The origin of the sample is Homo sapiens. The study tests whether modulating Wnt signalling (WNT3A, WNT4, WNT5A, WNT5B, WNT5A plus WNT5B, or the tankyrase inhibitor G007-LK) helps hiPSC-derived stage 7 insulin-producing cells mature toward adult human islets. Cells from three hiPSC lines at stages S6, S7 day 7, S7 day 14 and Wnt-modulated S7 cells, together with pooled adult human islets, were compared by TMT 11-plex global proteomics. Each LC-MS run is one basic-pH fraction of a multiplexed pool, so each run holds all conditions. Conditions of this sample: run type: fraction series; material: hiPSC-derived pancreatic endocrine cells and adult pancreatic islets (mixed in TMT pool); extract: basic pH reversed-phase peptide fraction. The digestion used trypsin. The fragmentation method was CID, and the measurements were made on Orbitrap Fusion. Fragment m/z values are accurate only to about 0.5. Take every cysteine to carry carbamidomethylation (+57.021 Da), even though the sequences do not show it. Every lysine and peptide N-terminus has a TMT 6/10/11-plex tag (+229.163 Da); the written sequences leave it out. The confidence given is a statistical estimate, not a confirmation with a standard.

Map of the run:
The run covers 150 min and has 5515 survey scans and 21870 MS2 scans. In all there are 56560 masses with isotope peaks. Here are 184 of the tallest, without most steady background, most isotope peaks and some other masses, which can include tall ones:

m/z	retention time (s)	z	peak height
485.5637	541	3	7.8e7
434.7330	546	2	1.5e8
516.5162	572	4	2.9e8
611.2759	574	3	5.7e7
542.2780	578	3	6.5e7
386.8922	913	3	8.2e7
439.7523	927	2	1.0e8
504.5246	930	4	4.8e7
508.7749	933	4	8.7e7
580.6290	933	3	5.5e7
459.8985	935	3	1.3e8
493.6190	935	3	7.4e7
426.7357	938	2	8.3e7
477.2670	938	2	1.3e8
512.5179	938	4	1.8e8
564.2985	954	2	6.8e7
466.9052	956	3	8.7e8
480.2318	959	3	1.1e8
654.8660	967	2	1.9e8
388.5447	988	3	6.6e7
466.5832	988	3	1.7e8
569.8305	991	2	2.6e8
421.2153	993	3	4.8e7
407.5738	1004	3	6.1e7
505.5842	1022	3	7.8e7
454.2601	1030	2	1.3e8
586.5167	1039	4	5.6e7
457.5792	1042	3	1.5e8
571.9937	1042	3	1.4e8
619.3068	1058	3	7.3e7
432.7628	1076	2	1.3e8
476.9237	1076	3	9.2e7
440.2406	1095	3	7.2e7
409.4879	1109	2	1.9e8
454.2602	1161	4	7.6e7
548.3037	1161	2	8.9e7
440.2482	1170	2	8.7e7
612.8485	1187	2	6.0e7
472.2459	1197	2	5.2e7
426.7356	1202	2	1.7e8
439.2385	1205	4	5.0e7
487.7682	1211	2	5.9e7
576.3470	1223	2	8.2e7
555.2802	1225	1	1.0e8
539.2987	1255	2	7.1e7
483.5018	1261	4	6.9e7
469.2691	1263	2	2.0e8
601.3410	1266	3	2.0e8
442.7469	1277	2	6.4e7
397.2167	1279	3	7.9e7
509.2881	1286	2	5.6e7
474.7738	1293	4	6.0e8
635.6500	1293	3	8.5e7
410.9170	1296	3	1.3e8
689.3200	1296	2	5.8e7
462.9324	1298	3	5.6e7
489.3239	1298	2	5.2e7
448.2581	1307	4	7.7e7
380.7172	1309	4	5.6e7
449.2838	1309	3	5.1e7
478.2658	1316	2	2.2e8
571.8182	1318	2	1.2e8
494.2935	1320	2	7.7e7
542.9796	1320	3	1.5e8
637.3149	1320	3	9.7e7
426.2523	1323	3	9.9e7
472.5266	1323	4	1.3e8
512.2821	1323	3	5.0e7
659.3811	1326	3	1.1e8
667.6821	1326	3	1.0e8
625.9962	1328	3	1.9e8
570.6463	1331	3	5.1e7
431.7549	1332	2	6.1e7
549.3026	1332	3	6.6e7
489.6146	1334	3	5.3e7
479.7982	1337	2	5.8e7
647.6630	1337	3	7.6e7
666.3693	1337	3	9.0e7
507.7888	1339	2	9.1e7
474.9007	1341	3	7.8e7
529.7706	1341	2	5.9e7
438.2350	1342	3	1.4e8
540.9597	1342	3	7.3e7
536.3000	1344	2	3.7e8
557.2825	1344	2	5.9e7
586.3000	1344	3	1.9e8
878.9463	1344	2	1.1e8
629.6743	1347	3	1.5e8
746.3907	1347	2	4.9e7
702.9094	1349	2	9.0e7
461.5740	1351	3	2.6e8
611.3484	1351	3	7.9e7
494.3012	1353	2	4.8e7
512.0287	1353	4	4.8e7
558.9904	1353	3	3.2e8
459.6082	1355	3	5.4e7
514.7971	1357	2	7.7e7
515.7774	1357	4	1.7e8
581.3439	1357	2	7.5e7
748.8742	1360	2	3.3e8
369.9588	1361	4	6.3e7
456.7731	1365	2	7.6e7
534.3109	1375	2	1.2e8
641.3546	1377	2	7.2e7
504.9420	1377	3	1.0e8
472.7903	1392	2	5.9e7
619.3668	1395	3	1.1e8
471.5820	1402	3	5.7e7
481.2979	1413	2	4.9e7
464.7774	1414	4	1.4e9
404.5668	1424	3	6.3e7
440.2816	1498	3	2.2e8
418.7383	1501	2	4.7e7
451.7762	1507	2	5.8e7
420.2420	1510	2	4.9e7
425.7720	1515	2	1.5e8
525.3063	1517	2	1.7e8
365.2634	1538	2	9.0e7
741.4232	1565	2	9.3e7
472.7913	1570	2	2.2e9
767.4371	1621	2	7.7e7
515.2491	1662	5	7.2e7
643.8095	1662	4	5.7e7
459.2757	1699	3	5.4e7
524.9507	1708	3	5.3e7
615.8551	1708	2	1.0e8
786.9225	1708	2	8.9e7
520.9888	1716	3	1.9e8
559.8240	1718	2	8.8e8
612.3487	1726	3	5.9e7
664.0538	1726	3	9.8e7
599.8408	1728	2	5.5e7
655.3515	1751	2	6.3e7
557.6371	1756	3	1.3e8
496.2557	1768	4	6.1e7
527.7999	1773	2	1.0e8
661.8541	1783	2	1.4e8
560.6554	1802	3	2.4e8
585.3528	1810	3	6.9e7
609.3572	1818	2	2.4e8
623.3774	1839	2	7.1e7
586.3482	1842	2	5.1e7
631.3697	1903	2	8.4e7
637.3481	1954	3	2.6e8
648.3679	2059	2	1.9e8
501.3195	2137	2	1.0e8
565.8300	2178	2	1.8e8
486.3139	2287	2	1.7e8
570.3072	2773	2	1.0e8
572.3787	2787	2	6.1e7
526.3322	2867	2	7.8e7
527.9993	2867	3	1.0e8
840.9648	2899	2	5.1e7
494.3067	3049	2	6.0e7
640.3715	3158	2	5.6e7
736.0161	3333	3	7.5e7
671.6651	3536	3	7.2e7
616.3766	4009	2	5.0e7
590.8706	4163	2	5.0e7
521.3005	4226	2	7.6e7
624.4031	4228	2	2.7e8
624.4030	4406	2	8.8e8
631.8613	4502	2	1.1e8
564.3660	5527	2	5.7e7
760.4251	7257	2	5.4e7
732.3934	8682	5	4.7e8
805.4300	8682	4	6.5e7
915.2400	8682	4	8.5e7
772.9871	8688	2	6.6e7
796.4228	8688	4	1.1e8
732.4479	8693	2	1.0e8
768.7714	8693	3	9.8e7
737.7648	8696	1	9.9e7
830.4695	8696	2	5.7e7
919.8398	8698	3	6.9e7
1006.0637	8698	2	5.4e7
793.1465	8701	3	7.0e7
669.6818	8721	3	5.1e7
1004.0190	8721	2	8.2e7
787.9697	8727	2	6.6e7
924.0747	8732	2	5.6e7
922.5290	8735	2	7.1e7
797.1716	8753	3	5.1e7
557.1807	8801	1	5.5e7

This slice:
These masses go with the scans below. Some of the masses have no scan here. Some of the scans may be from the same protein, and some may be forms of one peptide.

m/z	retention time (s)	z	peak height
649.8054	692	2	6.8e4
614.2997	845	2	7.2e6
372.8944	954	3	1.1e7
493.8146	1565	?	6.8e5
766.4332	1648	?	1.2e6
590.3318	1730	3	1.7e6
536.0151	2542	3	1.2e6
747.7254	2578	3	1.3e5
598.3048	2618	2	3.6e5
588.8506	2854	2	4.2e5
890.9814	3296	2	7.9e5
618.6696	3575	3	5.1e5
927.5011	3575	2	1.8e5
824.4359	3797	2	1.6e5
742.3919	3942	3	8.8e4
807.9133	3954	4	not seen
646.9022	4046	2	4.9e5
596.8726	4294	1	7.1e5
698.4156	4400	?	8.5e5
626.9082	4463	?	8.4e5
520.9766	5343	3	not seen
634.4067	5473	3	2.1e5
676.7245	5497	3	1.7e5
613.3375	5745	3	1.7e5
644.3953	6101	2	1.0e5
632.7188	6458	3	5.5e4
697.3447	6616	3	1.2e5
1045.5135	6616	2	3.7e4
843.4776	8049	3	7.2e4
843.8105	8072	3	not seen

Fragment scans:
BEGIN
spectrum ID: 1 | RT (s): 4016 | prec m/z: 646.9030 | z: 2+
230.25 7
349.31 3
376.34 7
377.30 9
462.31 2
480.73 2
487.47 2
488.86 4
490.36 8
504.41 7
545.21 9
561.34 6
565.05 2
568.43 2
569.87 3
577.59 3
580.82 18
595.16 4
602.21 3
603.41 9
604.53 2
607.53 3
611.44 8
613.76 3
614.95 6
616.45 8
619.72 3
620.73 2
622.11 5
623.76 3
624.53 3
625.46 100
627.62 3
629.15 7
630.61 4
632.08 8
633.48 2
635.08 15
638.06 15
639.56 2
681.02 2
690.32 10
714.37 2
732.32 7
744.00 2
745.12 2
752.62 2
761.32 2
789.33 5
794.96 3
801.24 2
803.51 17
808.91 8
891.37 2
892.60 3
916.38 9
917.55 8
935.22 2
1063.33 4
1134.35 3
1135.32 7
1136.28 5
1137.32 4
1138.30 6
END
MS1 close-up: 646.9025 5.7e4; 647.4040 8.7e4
First choice: FIAEVQK
Match probability: 99%
Fragment annotation:
- 349.31: a(1)
- 376.34: y(1)
- 377.30: b(1)
- 462.31: a(2)
- 490.36: b(2)
- 504.41: y(2)
- 561.34: b(3)
- 603.41: y(3)
- 604.53: y(3) iso1
- 638.06: parent-18^2+
- 690.32: b(4)
- 714.37: y(4)-18
- 803.51: y(5)
- 917.55: b(6)

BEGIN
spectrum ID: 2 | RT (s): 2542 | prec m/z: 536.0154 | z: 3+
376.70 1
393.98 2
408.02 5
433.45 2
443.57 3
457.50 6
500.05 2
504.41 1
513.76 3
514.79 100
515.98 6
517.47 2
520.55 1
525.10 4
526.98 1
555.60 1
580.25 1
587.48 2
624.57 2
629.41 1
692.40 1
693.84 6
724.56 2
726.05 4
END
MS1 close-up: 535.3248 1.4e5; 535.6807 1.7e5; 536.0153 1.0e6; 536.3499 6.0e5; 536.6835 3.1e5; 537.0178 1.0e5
First choice: GKAVVLM[Oxidation]GK
Match probability: 90%
Fragment annotation:
- 408.02: b(4)^2+
- 457.50: b(5)^2+
- 693.84: y(4)

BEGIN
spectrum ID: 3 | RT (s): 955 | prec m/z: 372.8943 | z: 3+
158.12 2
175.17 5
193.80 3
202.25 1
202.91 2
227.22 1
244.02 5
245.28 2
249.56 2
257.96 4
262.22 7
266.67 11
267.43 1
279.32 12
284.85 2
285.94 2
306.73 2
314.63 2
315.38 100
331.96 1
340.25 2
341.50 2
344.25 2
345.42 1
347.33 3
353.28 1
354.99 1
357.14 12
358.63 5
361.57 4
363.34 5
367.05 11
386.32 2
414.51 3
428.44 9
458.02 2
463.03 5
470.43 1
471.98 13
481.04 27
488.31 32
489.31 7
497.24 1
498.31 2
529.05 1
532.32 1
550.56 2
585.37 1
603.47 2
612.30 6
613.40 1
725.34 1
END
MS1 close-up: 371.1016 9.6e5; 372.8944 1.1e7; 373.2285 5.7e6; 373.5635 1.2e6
First choice: RQDLLSR
Match probability: 95%
Fragment annotation:
- 158.12: y(1)-17
- 175.17: y(1)
- 193.80: b(1)^2+
- 262.22: y(2)
- 315.38: b(3)^2+
- 357.14: y(3)-18 or y(6)-18^2+
- 367.05: parent-18^3+
- 386.32: b(1)
- 428.44: b(5)^2+
- 471.98: b(6)^2+
- 488.31: y(4)
- 489.31: y(4) iso1
- 612.30: b(3)-17
- 613.40: b(3)-17 iso1

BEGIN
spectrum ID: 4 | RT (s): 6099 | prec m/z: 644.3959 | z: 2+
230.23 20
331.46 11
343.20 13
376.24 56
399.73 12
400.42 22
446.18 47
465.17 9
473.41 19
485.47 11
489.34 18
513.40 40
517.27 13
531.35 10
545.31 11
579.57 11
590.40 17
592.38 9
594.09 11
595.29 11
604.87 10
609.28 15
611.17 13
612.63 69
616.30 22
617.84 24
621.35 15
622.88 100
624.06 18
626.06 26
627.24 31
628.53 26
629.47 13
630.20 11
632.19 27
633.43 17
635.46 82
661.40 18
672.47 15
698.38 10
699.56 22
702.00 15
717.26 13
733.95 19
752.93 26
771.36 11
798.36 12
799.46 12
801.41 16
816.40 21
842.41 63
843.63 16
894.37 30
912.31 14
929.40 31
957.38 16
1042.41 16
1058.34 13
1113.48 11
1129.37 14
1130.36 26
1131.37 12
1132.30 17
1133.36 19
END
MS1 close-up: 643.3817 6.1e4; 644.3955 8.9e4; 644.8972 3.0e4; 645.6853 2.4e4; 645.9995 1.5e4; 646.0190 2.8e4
First choice: TDAVTVLLAR
Match probability: 99%
Fragment annotation:
- 446.18: b(2)
- 517.27: b(3)
- 616.30: b(4)
- 635.46: parent-18^2+
- 672.47: y(6)
- 717.26: b(5)
- 771.36: y(7)
- 798.36: b(6)-18
- 816.40: b(6)
- 842.41: y(8)
- 929.40: b(7)
- 957.38: y(9)

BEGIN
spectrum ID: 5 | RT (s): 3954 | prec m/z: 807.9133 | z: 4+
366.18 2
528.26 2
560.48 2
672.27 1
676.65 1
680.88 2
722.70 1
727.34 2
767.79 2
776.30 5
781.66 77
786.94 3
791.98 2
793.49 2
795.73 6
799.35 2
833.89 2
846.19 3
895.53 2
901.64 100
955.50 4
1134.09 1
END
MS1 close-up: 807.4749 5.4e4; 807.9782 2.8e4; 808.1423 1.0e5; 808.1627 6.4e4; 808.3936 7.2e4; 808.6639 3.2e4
First choice: no reliable match

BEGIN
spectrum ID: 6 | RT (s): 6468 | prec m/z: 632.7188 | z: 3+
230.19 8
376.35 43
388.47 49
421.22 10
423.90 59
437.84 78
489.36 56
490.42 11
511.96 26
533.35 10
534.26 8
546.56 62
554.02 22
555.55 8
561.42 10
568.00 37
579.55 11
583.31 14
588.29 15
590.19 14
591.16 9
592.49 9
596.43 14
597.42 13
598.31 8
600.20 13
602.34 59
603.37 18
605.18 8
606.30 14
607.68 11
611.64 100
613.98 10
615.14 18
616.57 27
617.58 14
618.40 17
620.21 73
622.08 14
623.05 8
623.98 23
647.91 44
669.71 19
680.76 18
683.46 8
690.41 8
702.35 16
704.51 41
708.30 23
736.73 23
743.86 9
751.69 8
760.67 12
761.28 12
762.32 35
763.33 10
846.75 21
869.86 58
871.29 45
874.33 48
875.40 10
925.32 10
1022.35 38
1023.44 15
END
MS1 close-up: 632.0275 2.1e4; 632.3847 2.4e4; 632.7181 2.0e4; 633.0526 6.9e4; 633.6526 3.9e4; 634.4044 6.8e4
First choice: KMGVPYCIIK
Match probability: 99%
Fragment annotation:
- 376.35: y(1)
- 388.47: b(3)^2+
- 437.84: b(4)^2+
- 489.36: y(2)
- 490.42: y(2) iso1
- 511.96: y(6)^2+
- 561.42: y(7)^2+
- 568.00: b(6)^2+
- 590.19: y(8)^2+
- 602.34: y(3)
- 603.37: y(3) iso1
- 647.91: b(7)^2+
- 690.41: a(2)
- 704.51: b(8)^2+
- 761.28: b(9)^2+
- 762.32: y(4)
- 763.33: y(4) iso1
- 874.33: b(4)
- 875.40: b(4) iso1
- 925.32: y(5)
- 1022.35: y(6)
- 1023.44: y(6) iso1

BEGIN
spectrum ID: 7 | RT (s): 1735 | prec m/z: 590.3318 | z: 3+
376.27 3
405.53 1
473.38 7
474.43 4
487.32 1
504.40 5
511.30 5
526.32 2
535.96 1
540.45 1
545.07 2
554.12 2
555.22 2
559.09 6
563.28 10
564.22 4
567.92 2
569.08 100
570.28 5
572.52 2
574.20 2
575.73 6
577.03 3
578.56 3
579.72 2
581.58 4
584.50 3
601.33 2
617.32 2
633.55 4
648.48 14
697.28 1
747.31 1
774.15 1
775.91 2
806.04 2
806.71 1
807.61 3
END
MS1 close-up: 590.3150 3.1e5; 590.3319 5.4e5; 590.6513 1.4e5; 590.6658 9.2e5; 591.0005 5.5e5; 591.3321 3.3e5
First choice: RFM[Oxidation]EQNTLQK
Match probability: 90%
Fragment annotation:
- 376.27: y(1)
- 504.40: y(2)
- 577.03: b(7)^2+
- 617.32: y(3)
- 633.55: b(8)^2+

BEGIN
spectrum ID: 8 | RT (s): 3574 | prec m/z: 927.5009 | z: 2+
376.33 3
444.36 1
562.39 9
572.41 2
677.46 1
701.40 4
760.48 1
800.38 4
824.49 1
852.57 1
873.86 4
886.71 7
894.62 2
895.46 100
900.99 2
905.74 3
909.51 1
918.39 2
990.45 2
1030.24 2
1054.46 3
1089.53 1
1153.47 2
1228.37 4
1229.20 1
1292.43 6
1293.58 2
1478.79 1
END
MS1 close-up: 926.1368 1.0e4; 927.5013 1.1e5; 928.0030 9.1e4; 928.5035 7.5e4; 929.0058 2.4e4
First choice: TLQEVTEM[Oxidation]DSVK
Match probability: 99%
Fragment annotation:
- 376.33: y(1)
- 562.39: y(3)
- 677.46: y(4)
- 701.40: b(4)
- 800.38: b(5)
- 824.49: y(5)
- 918.39: parent-18^2+
- 1054.46: y(7)
- 1292.43: b(9)
- 1293.58: b(9) iso1
- 1478.79: b(11)

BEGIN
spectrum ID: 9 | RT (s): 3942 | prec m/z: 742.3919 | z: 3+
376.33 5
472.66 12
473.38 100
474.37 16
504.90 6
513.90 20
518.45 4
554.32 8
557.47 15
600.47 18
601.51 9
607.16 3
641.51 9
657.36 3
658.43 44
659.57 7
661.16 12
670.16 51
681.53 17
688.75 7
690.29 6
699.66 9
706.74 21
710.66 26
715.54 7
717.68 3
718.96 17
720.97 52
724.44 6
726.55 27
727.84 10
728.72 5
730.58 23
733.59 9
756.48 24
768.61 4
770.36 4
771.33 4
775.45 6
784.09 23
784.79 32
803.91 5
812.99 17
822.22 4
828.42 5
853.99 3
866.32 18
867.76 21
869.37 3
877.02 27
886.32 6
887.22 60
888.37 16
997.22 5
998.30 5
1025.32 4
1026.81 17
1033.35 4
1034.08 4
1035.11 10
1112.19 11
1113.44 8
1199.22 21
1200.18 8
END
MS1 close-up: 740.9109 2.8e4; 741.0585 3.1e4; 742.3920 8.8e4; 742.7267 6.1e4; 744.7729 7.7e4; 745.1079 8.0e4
First choice: AGDPGEMPQSPTGLGQPK
Match probability: 99%
Fragment annotation:
- 376.33: y(1)
- 473.38: y(2)
- 474.37: y(2) iso1
- 513.90: y(8)^2+
- 557.47: y(9)^2+
- 600.47: b(10)^2+
- 641.51: y(4)-17
- 658.43: y(4)
- 659.57: y(4) iso1
- 661.16: y(11)-18^2+
- 670.16: y(11)^2+
- 699.66: b(12)^2+
- 718.96: b(13)-18^2+
- 726.55: y(12)-18^2+
- 727.84: b(13)^2+
- 756.48: b(6)
- 775.45: b(14)-18^2+
- 784.79: b(14)^2+
- 803.91: b(15)-18^2+
- 812.99: b(15)^2+
- 869.37: b(7)-18
- 877.02: y(15)^2+ or b(16)^2+
- 887.22: b(7)
- 888.37: b(7) iso1
- 1026.81: y(8)

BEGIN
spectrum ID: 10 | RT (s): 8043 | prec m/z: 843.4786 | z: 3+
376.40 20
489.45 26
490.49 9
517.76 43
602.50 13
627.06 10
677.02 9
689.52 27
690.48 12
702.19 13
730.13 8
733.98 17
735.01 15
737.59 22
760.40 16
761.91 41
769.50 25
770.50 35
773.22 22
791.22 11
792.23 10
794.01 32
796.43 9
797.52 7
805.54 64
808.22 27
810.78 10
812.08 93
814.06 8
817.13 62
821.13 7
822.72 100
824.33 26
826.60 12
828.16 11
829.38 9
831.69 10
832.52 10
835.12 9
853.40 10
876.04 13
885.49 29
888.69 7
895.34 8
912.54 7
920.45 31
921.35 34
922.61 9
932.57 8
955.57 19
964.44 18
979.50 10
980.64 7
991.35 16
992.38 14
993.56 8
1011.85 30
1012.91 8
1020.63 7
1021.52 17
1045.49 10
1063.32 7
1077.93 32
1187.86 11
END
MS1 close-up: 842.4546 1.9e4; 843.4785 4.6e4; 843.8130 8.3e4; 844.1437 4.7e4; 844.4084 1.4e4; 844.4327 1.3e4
First choice: KLAFDM[Oxidation]ATNAACASLLK
Match probability: 99%
Fragment annotation:
- 376.40: y(1)
- 489.45: y(2)
- 490.49: y(2) iso1
- 517.76: b(5)^2+
- 602.50: y(3)
- 677.02: b(8)^2+
- 689.52: y(4)
- 690.48: y(4) iso1
- 733.98: b(9)^2+
- 760.40: y(5) or b(10)-18^2+
- 769.50: b(10)^2+
- 876.04: b(12)-18^2+
- 920.45: y(6) or b(13)^2+
- 964.44: b(14)^2+
- 1011.85: b(15)-18^2+
- 1020.63: b(15)^2+

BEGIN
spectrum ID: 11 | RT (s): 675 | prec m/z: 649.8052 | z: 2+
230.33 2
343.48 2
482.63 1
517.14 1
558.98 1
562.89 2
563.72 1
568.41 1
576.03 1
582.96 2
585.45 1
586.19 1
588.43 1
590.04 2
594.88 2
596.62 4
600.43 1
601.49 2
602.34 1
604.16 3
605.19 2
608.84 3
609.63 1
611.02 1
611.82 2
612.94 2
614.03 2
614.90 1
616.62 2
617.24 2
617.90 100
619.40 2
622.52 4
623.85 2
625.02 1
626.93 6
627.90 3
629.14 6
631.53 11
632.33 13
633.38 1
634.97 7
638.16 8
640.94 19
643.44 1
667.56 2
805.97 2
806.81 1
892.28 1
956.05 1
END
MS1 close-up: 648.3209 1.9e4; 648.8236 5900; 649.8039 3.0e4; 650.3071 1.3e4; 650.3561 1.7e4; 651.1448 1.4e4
First choice: LSCSEM[Oxidation]NGR
Match probability: 90%
Fragment annotation:
- 604.16: y(5)-18
- 640.94: parent-18^2+

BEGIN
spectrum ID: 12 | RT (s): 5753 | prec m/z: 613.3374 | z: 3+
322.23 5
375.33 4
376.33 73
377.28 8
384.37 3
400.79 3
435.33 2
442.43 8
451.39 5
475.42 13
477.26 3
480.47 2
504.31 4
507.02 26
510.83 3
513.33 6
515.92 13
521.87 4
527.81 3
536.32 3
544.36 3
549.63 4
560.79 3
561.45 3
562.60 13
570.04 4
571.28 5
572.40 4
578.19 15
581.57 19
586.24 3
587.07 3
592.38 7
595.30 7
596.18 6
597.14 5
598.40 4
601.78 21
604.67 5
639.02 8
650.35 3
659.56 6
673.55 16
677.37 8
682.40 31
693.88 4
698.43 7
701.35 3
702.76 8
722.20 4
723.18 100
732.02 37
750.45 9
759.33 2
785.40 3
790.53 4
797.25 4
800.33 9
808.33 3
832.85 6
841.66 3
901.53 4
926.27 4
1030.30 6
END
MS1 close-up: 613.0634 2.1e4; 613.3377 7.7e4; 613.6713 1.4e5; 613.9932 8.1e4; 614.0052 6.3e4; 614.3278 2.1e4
Against scan 8, this peptide measures about 16.00 Da lighter. Recurring here: that scan's b(4), b(5), y(1), y(3) and y(4). Shifted by that mass: scan 8's y(5) to 808.33.
First choice: TLQEVTEMDSVK
Match probability: 99%
Fragment annotation:
- 376.33: y(1)
- 377.28: y(1) iso1
- 442.43: b(6)-18^2+
- 475.42: y(2)
- 507.02: b(7)-18^2+
- 515.92: b(7)^2+
- 562.60: y(3)
- 581.57: b(8)^2+
- 639.02: b(9)^2+
- 673.55: b(10)-18^2+ or a(4)
- 677.37: y(4)
- 682.40: b(10)^2+
- 701.35: b(4)
- 723.18: b(11)-18^2+
- 732.02: b(11)^2+
- 800.33: b(5)
- 808.33: y(5)
- 901.53: b(6)

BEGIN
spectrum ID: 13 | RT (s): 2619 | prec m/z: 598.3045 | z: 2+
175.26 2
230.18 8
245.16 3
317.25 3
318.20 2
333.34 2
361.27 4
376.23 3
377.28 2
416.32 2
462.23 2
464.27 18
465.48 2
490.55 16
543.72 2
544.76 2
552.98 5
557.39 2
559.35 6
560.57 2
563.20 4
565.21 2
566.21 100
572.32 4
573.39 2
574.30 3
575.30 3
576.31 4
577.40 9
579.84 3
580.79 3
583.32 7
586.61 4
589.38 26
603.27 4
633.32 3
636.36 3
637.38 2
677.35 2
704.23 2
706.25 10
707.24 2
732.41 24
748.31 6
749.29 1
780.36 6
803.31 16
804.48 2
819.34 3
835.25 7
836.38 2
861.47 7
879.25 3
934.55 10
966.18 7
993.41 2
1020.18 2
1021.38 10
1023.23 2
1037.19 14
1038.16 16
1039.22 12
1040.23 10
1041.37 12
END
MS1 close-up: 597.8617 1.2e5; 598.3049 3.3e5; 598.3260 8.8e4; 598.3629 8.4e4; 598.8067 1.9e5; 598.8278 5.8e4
First choice: MELEAMSR
Match probability: 99%
Fragment annotation:
- 245.16: y(2)-17
- 333.34: a(1)
- 361.27: b(1)
- 376.23: y(3)-17
- 462.23: a(2)
- 464.27: y(4)
- 576.31: y(5)-17
- 589.38: parent-18^2+
- 603.27: b(3)
- 706.25: y(6)
- 707.24: y(6) iso1
- 732.41: b(4)
- 803.31: b(5)
- 804.48: b(5) iso1
- 835.25: y(7)
- 836.38: y(7) iso1
- 934.55: b(6)
- 1021.38: b(7)

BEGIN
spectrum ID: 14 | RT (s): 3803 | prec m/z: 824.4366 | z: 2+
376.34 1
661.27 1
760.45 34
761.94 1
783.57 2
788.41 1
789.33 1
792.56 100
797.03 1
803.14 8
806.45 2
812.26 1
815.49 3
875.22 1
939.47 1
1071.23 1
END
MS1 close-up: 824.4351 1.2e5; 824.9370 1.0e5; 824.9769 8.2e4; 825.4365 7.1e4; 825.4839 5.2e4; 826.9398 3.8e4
First choice: M[Oxidation]SIYQAM[Oxidation]WK
Match probability: 90%
Fragment annotation:
- 376.34: y(1)
- 815.49: parent-18^2+
- 939.47: b(6)

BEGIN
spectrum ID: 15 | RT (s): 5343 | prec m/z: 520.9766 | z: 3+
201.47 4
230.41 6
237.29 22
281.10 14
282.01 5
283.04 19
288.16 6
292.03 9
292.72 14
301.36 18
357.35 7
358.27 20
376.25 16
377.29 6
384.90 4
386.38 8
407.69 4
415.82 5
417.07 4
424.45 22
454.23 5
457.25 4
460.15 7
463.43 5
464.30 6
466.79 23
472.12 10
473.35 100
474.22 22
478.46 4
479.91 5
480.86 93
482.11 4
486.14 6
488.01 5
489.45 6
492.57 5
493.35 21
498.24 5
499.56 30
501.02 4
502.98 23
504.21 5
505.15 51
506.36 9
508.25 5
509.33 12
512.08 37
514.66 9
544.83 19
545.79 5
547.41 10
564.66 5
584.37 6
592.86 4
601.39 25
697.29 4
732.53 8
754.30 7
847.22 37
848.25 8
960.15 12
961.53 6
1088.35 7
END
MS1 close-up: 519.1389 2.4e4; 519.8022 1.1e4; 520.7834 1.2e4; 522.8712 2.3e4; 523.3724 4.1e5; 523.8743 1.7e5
First choice: FGIGQDIQPK
Match probability: 99%
Fragment annotation:
- 237.29: y(2)^2+
- 301.36: y(3)^2+
- 376.25: y(1)
- 424.45: b(6)^2+
- 473.35: y(2)
- 474.22: y(2) iso1
- 480.86: b(7)^2+
- 544.83: b(8)^2+
- 547.41: b(3)
- 592.86: y(9)^2+
- 601.39: y(3)
- 732.53: b(5)
- 847.22: b(6)
- 848.25: b(6) iso1

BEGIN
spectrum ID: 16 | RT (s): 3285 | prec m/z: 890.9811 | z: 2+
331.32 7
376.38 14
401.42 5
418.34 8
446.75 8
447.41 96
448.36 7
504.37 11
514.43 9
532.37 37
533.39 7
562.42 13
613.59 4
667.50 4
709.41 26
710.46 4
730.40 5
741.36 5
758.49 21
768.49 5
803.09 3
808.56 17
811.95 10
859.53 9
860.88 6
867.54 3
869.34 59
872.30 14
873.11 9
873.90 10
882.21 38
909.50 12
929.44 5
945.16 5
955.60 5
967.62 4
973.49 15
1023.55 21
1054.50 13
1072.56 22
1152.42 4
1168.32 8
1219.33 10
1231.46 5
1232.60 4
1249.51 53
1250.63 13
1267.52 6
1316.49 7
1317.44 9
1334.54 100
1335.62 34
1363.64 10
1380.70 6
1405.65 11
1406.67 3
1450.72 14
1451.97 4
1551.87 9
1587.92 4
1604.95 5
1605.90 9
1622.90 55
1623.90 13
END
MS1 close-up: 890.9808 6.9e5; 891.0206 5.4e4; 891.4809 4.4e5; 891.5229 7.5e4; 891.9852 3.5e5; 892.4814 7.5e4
First choice: TSNPENTVFDAK
Match probability: 99%
Fragment annotation:
- 331.32: b(1)
- 376.38: y(1)
- 418.34: b(2)
- 447.41: y(2)
- 448.36: y(2) iso1
- 504.37: a(3)
- 514.43: b(3)-18
- 532.37: b(3)
- 533.39: b(3) iso1
- 562.42: y(3)
- 709.41: y(4)
- 710.46: y(4) iso1
- 730.40: a(5)
- 741.36: b(5)-17
- 758.49: b(5)
- 808.56: y(5)
- 872.30: b(6)
- 873.11: b(6) iso1
- 882.21: parent-18^2+
- 909.50: y(6)
- 955.60: b(7)-18
- 973.49: b(7)
- 1023.55: y(7)
- 1054.50: b(8)-18
- 1072.56: b(8)
- 1152.42: y(8)
- 1249.51: y(9)
- 1250.63: y(9) iso1
- 1316.49: b(10)-18
- 1334.54: b(10)
- 1335.62: b(10) iso1
- 1363.64: y(10)
- 1405.65: b(11)
- 1406.67: b(11) iso1
- 1450.72: y(11)

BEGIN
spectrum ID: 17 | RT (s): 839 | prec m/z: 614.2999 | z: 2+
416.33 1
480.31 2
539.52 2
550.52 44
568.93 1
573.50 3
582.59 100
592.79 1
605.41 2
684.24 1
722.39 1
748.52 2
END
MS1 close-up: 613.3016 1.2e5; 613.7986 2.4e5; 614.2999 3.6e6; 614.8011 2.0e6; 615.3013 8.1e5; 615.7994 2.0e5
First choice: M[Oxidation]ELEAM[Oxidation]SR
Match probability: 90%
Fragment annotation:
- 748.52: b(4)

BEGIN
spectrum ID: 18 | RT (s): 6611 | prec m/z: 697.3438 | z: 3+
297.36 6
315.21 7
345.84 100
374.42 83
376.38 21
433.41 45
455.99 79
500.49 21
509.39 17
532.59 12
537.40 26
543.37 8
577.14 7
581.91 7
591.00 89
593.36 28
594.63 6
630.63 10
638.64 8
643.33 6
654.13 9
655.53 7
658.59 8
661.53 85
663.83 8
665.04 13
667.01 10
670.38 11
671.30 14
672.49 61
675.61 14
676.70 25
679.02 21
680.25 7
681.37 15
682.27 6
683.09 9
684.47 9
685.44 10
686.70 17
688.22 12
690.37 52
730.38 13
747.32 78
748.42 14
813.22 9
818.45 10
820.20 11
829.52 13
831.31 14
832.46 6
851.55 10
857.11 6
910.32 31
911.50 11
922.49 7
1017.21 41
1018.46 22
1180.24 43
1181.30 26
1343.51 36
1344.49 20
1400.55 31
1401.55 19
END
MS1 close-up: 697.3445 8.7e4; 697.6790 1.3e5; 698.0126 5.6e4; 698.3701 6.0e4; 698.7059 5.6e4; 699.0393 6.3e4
First choice: WQGETWYYGPCGK
Match probability: 99%
Fragment annotation:
- 297.36: y(3)^2+
- 345.84: y(4)^2+
- 374.42: y(5)^2+
- 376.38: y(1)
- 433.41: y(2)
- 455.99: y(6)^2+
- 509.39: b(6)^2+
- 537.40: y(7)^2+
- 581.91: b(7)-18^2+
- 591.00: b(7)^2+
- 593.36: y(3)
- 630.63: y(8)^2+
- 672.49: b(8)^2+
- 690.37: y(4)
- 730.38: b(4)
- 747.32: y(5)
- 748.42: y(5) iso1
- 813.22: b(5)-18
- 820.20: b(11)-18^2+
- 829.52: b(11)^2+
- 831.31: b(5)
- 832.46: b(5) iso1
- 910.32: y(6)
- 911.50: y(6) iso1
- 1017.21: b(6)
- 1180.24: b(7)
- 1181.30: b(7) iso1
- 1343.51: b(8)
- 1344.49: b(8) iso1
- 1400.55: b(9)
- 1401.55: b(9) iso1

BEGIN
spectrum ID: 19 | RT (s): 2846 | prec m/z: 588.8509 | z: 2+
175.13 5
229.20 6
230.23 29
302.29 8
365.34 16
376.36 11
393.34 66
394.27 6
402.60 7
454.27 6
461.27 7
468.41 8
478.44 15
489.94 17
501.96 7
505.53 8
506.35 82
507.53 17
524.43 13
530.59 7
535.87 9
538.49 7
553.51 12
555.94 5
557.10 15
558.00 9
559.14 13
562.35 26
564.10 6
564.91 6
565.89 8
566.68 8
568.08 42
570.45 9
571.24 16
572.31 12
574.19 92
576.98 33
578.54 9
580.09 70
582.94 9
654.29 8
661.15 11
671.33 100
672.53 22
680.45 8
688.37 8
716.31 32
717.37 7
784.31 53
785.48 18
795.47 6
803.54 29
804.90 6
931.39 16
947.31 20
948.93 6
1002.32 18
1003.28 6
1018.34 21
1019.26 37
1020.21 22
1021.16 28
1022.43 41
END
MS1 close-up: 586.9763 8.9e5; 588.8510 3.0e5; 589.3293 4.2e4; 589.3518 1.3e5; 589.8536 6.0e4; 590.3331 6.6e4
First choice: YLPLSQAR
Match probability: 99%
Fragment annotation:
- 175.13: y(1)
- 365.34: a(1)
- 393.34: b(1)
- 394.27: b(1) iso1
- 461.27: y(4)
- 506.35: b(2)
- 507.53: b(2) iso1
- 574.19: y(5)
- 580.09: parent-18^2+
- 654.29: y(6)-17
- 671.33: y(6)
- 688.37: a(4)
- 716.31: b(4)
- 717.37: b(4) iso1
- 784.31: y(7)
- 803.54: b(5)
- 931.39: b(6)
- 1002.32: b(7)
- 1003.28: b(7) iso1

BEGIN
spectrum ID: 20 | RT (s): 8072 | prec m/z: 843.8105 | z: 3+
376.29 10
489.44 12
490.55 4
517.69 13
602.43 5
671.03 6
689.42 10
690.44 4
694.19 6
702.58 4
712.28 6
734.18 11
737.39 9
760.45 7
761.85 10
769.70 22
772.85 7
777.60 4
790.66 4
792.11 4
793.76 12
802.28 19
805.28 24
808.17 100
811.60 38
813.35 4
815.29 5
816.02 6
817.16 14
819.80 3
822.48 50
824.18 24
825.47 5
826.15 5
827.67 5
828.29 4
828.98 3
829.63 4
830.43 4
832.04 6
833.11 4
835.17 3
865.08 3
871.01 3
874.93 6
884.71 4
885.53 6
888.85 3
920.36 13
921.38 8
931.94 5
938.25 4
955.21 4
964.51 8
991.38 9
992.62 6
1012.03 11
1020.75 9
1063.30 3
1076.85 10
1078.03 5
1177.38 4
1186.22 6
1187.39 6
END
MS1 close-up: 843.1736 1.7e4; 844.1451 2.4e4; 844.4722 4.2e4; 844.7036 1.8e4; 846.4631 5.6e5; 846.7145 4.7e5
First choice: KLAFDM[Oxidation]ATNAACASLLK with an M+1 precursor
Match probability: 55%
Could also be: KLAFDM[Oxidation]ATN[Deamidated]AACASLLK - 45%
Fragment annotation under the best match:
- 376.29: y(1)
- 489.44: y(2)
- 490.55: y(2) iso1
- 517.69: b(5)^2+
- 602.43: y(3)
- 689.42: y(4)
- 690.44: y(4) iso1
- 734.18: b(9)^2+
- 760.45: y(5)
- 769.70: b(10)^2+
- 805.28: b(11)^2+
- 920.36: y(6) or b(13)^2+
- 991.38: y(7)
- 1012.03: b(15)-17^2+ or b(15)-18^2+
- 1020.75: b(15)^2+
- 1076.85: b(16)^2+

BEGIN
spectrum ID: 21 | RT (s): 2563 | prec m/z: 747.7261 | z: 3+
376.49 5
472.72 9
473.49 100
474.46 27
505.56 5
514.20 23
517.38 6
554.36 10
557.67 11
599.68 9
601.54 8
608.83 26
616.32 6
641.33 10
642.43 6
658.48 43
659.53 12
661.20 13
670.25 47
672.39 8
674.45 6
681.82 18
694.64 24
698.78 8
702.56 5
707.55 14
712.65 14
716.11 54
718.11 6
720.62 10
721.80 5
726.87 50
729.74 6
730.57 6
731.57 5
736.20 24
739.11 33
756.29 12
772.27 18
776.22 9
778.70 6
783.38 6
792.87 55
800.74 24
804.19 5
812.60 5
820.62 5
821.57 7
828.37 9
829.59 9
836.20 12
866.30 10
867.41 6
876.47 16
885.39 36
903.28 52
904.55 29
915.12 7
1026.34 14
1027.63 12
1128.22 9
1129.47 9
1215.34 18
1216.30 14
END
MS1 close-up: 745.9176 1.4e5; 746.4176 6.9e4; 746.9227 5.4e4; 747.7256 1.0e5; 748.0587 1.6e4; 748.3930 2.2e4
Compared with scan 9, the neutral mass is about 16.00 Da heavier. The peaks in common include that scan's b(6), y(2), y(4), y(9)^2+ and y(11)^2+. Moved by the same mass, divided by the ion's charge: that scan's b(7) to 903.28, b(12)^2+ to 707.55, b(13)^2+ to 736.20, b(14)^2+ to 792.87.
First choice: AGDPGEM[Oxidation]PQSPTGLGQPK
Match probability: 98%
Fragment annotation:
- 473.49: y(2)
- 474.46: y(2) iso1
- 557.67: y(9)^2+
- 601.54: y(3)
- 641.33: y(4)-17
- 658.48: y(4)
- 659.53: y(4) iso1
- 670.25: y(11)^2+
- 707.55: b(12)^2+
- 726.87: b(13)-18^2+
- 736.20: b(13)^2+
- 756.29: b(6)
- 783.38: b(14)-18^2+
- 792.87: b(14)^2+
- 828.37: y(6)
- 903.28: b(7)
- 1215.34: b(10)
- 1216.30: b(10) iso1

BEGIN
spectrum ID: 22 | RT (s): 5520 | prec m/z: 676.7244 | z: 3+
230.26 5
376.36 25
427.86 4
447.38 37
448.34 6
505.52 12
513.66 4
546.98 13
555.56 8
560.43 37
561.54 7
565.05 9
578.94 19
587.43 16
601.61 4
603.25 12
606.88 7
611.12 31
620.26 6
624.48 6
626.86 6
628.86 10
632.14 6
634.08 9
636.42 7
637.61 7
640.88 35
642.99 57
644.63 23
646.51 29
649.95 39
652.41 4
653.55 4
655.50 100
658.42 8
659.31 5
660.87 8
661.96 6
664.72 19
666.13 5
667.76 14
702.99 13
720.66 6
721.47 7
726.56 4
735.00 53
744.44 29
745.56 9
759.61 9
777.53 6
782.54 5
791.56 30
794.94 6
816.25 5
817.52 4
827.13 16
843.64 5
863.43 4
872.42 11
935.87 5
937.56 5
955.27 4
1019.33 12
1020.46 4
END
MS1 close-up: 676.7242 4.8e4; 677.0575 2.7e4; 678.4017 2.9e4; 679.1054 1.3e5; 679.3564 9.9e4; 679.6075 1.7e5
First choice: LLGM[Oxidation]ETEHQALLAK
Match probability: 99%
Fragment annotation:
- 376.36: y(1)
- 447.38: y(2)
- 448.34: y(2) iso1
- 505.52: y(7)^2+
- 560.43: y(3)
- 561.54: y(3) iso1
- 578.94: b(8)^2+
- 620.26: y(9)^2+
- 634.08: b(9)-18^2+
- 642.99: b(9)^2+
- 655.50: y(4)-18
- 735.00: b(11)^2+
- 744.44: y(5)
- 745.56: y(5) iso1
- 791.56: b(12)^2+
- 827.13: b(13)^2+
- 843.64: y(13)^2+
- 872.42: y(6) or b(6)-18
- 1019.33: b(7)
- 1020.46: b(7) iso1

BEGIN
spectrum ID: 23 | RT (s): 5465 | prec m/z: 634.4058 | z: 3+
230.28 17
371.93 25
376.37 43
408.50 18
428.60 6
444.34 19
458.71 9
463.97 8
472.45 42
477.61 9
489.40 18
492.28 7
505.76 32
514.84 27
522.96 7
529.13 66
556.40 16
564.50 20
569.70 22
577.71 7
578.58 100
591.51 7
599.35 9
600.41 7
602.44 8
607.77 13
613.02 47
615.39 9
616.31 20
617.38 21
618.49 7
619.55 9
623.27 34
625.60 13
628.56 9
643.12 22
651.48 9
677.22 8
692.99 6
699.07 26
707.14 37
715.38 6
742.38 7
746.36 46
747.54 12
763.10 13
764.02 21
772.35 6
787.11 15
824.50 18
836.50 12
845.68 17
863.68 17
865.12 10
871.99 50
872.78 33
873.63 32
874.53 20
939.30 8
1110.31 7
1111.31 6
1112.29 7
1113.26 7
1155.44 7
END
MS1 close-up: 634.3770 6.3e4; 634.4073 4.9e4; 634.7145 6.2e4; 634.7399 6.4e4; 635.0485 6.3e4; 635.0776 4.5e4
First choice: VKEQLVEQLK
Match probability: 99%
Fragment annotation:
- 376.37: y(1)
- 408.50: b(3)^2+
- 472.45: b(4)^2+
- 489.40: y(2)
- 529.13: b(5)^2+
- 578.58: b(6)^2+
- 599.35: y(3)-18 or y(8)-18^2+
- 617.38: y(3)
- 618.49: y(3) iso1
- 628.56: parent-18^3+
- 643.12: b(7)^2+
- 707.14: b(8)^2+
- 746.36: y(4)
- 747.54: y(4) iso1
- 787.11: y(9)^2+
- 845.68: y(5)

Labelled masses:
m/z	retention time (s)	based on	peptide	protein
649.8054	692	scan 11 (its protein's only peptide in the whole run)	LSCSEM[Oxidation]NGR	CLSTN3 (rests on one peptide)
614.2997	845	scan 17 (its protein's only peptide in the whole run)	M[Oxidation]ELEAM[Oxidation]SR	TMEM258 (rests on one peptide)
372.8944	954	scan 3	RQDLLSR	EPPK1
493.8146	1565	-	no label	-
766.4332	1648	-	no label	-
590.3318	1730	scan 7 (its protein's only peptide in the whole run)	RFM[Oxidation]EQNTLQK	ZNF581 (rests on one peptide)
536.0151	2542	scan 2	GKAVVLM[Oxidation]GK	RPLP0
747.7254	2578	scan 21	AGDPGEM[Oxidation]PQSPTGLGQPK	BAZ2A
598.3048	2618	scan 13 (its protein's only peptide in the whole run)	MELEAMSR	TMEM258 (rests on one peptide)
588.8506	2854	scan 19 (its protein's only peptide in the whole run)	YLPLSQAR	MTR (rests on one peptide)
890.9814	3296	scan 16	TSNPENTVFDAK	HSPA5
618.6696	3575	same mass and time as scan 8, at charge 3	TLQEVTEM[Oxidation]DSVK	EPPK1
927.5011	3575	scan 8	TLQEVTEM[Oxidation]DSVK	EPPK1
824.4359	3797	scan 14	M[Oxidation]SIYQAM[Oxidation]WK	EPPK1
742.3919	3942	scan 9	AGDPGEMPQSPTGLGQPK	BAZ2A
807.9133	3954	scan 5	no label	-
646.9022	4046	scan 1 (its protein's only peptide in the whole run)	FIAEVQK	MAGED1 (rests on one peptide)
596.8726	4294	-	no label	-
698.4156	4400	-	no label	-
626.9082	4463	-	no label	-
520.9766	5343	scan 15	FGIGQDIQPK	RPL7A
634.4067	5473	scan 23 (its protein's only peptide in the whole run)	VKEQLVEQLK	RUNDC1 (rests on one peptide)
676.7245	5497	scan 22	LLGM[Oxidation]ETEHQALLAK	TUFT1
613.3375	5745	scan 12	TLQEVTEMDSVK	EPPK1
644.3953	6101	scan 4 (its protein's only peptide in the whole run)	TDAVTVLLAR	WWC3 (rests on one peptide)
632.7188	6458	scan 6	KMGVPYCIIK	RPL7A
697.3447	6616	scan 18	WQGETWYYGPCGK	BAZ2A
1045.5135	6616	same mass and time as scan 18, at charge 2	WQGETWYYGPCGK	BAZ2A
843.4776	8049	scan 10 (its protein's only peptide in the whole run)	KLAFDM[Oxidation]ATNAACASLLK	OSTF1 (rests on one peptide)
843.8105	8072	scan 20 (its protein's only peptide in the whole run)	KLAFDM[Oxidation]ATNAACASLLK with an M+1 precursor (uncertain)	OSTF1 (rests on one peptide)

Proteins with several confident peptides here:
- Scans 3, 8, 12 and 14: 3 peptides of Epiplakin (EPPK1, P58107). These scans cover residues 2243-2251, 2468-2474 and 2742-2753 of its 5088 residues.
- Scans 6 and 15: 2 peptides of Large ribosomal subunit protein eL8 (RPL7A, P62424). These scans cover residues 39-48 and 176-185 of its 266 residues.
- Scans 9, 18 and 21: 2 peptides of Bromodomain adjacent to zinc finger domain protein 2A (BAZ2A, Q9UIF9). These scans cover residues 573-585 and 1388-1405 of its 1905 residues.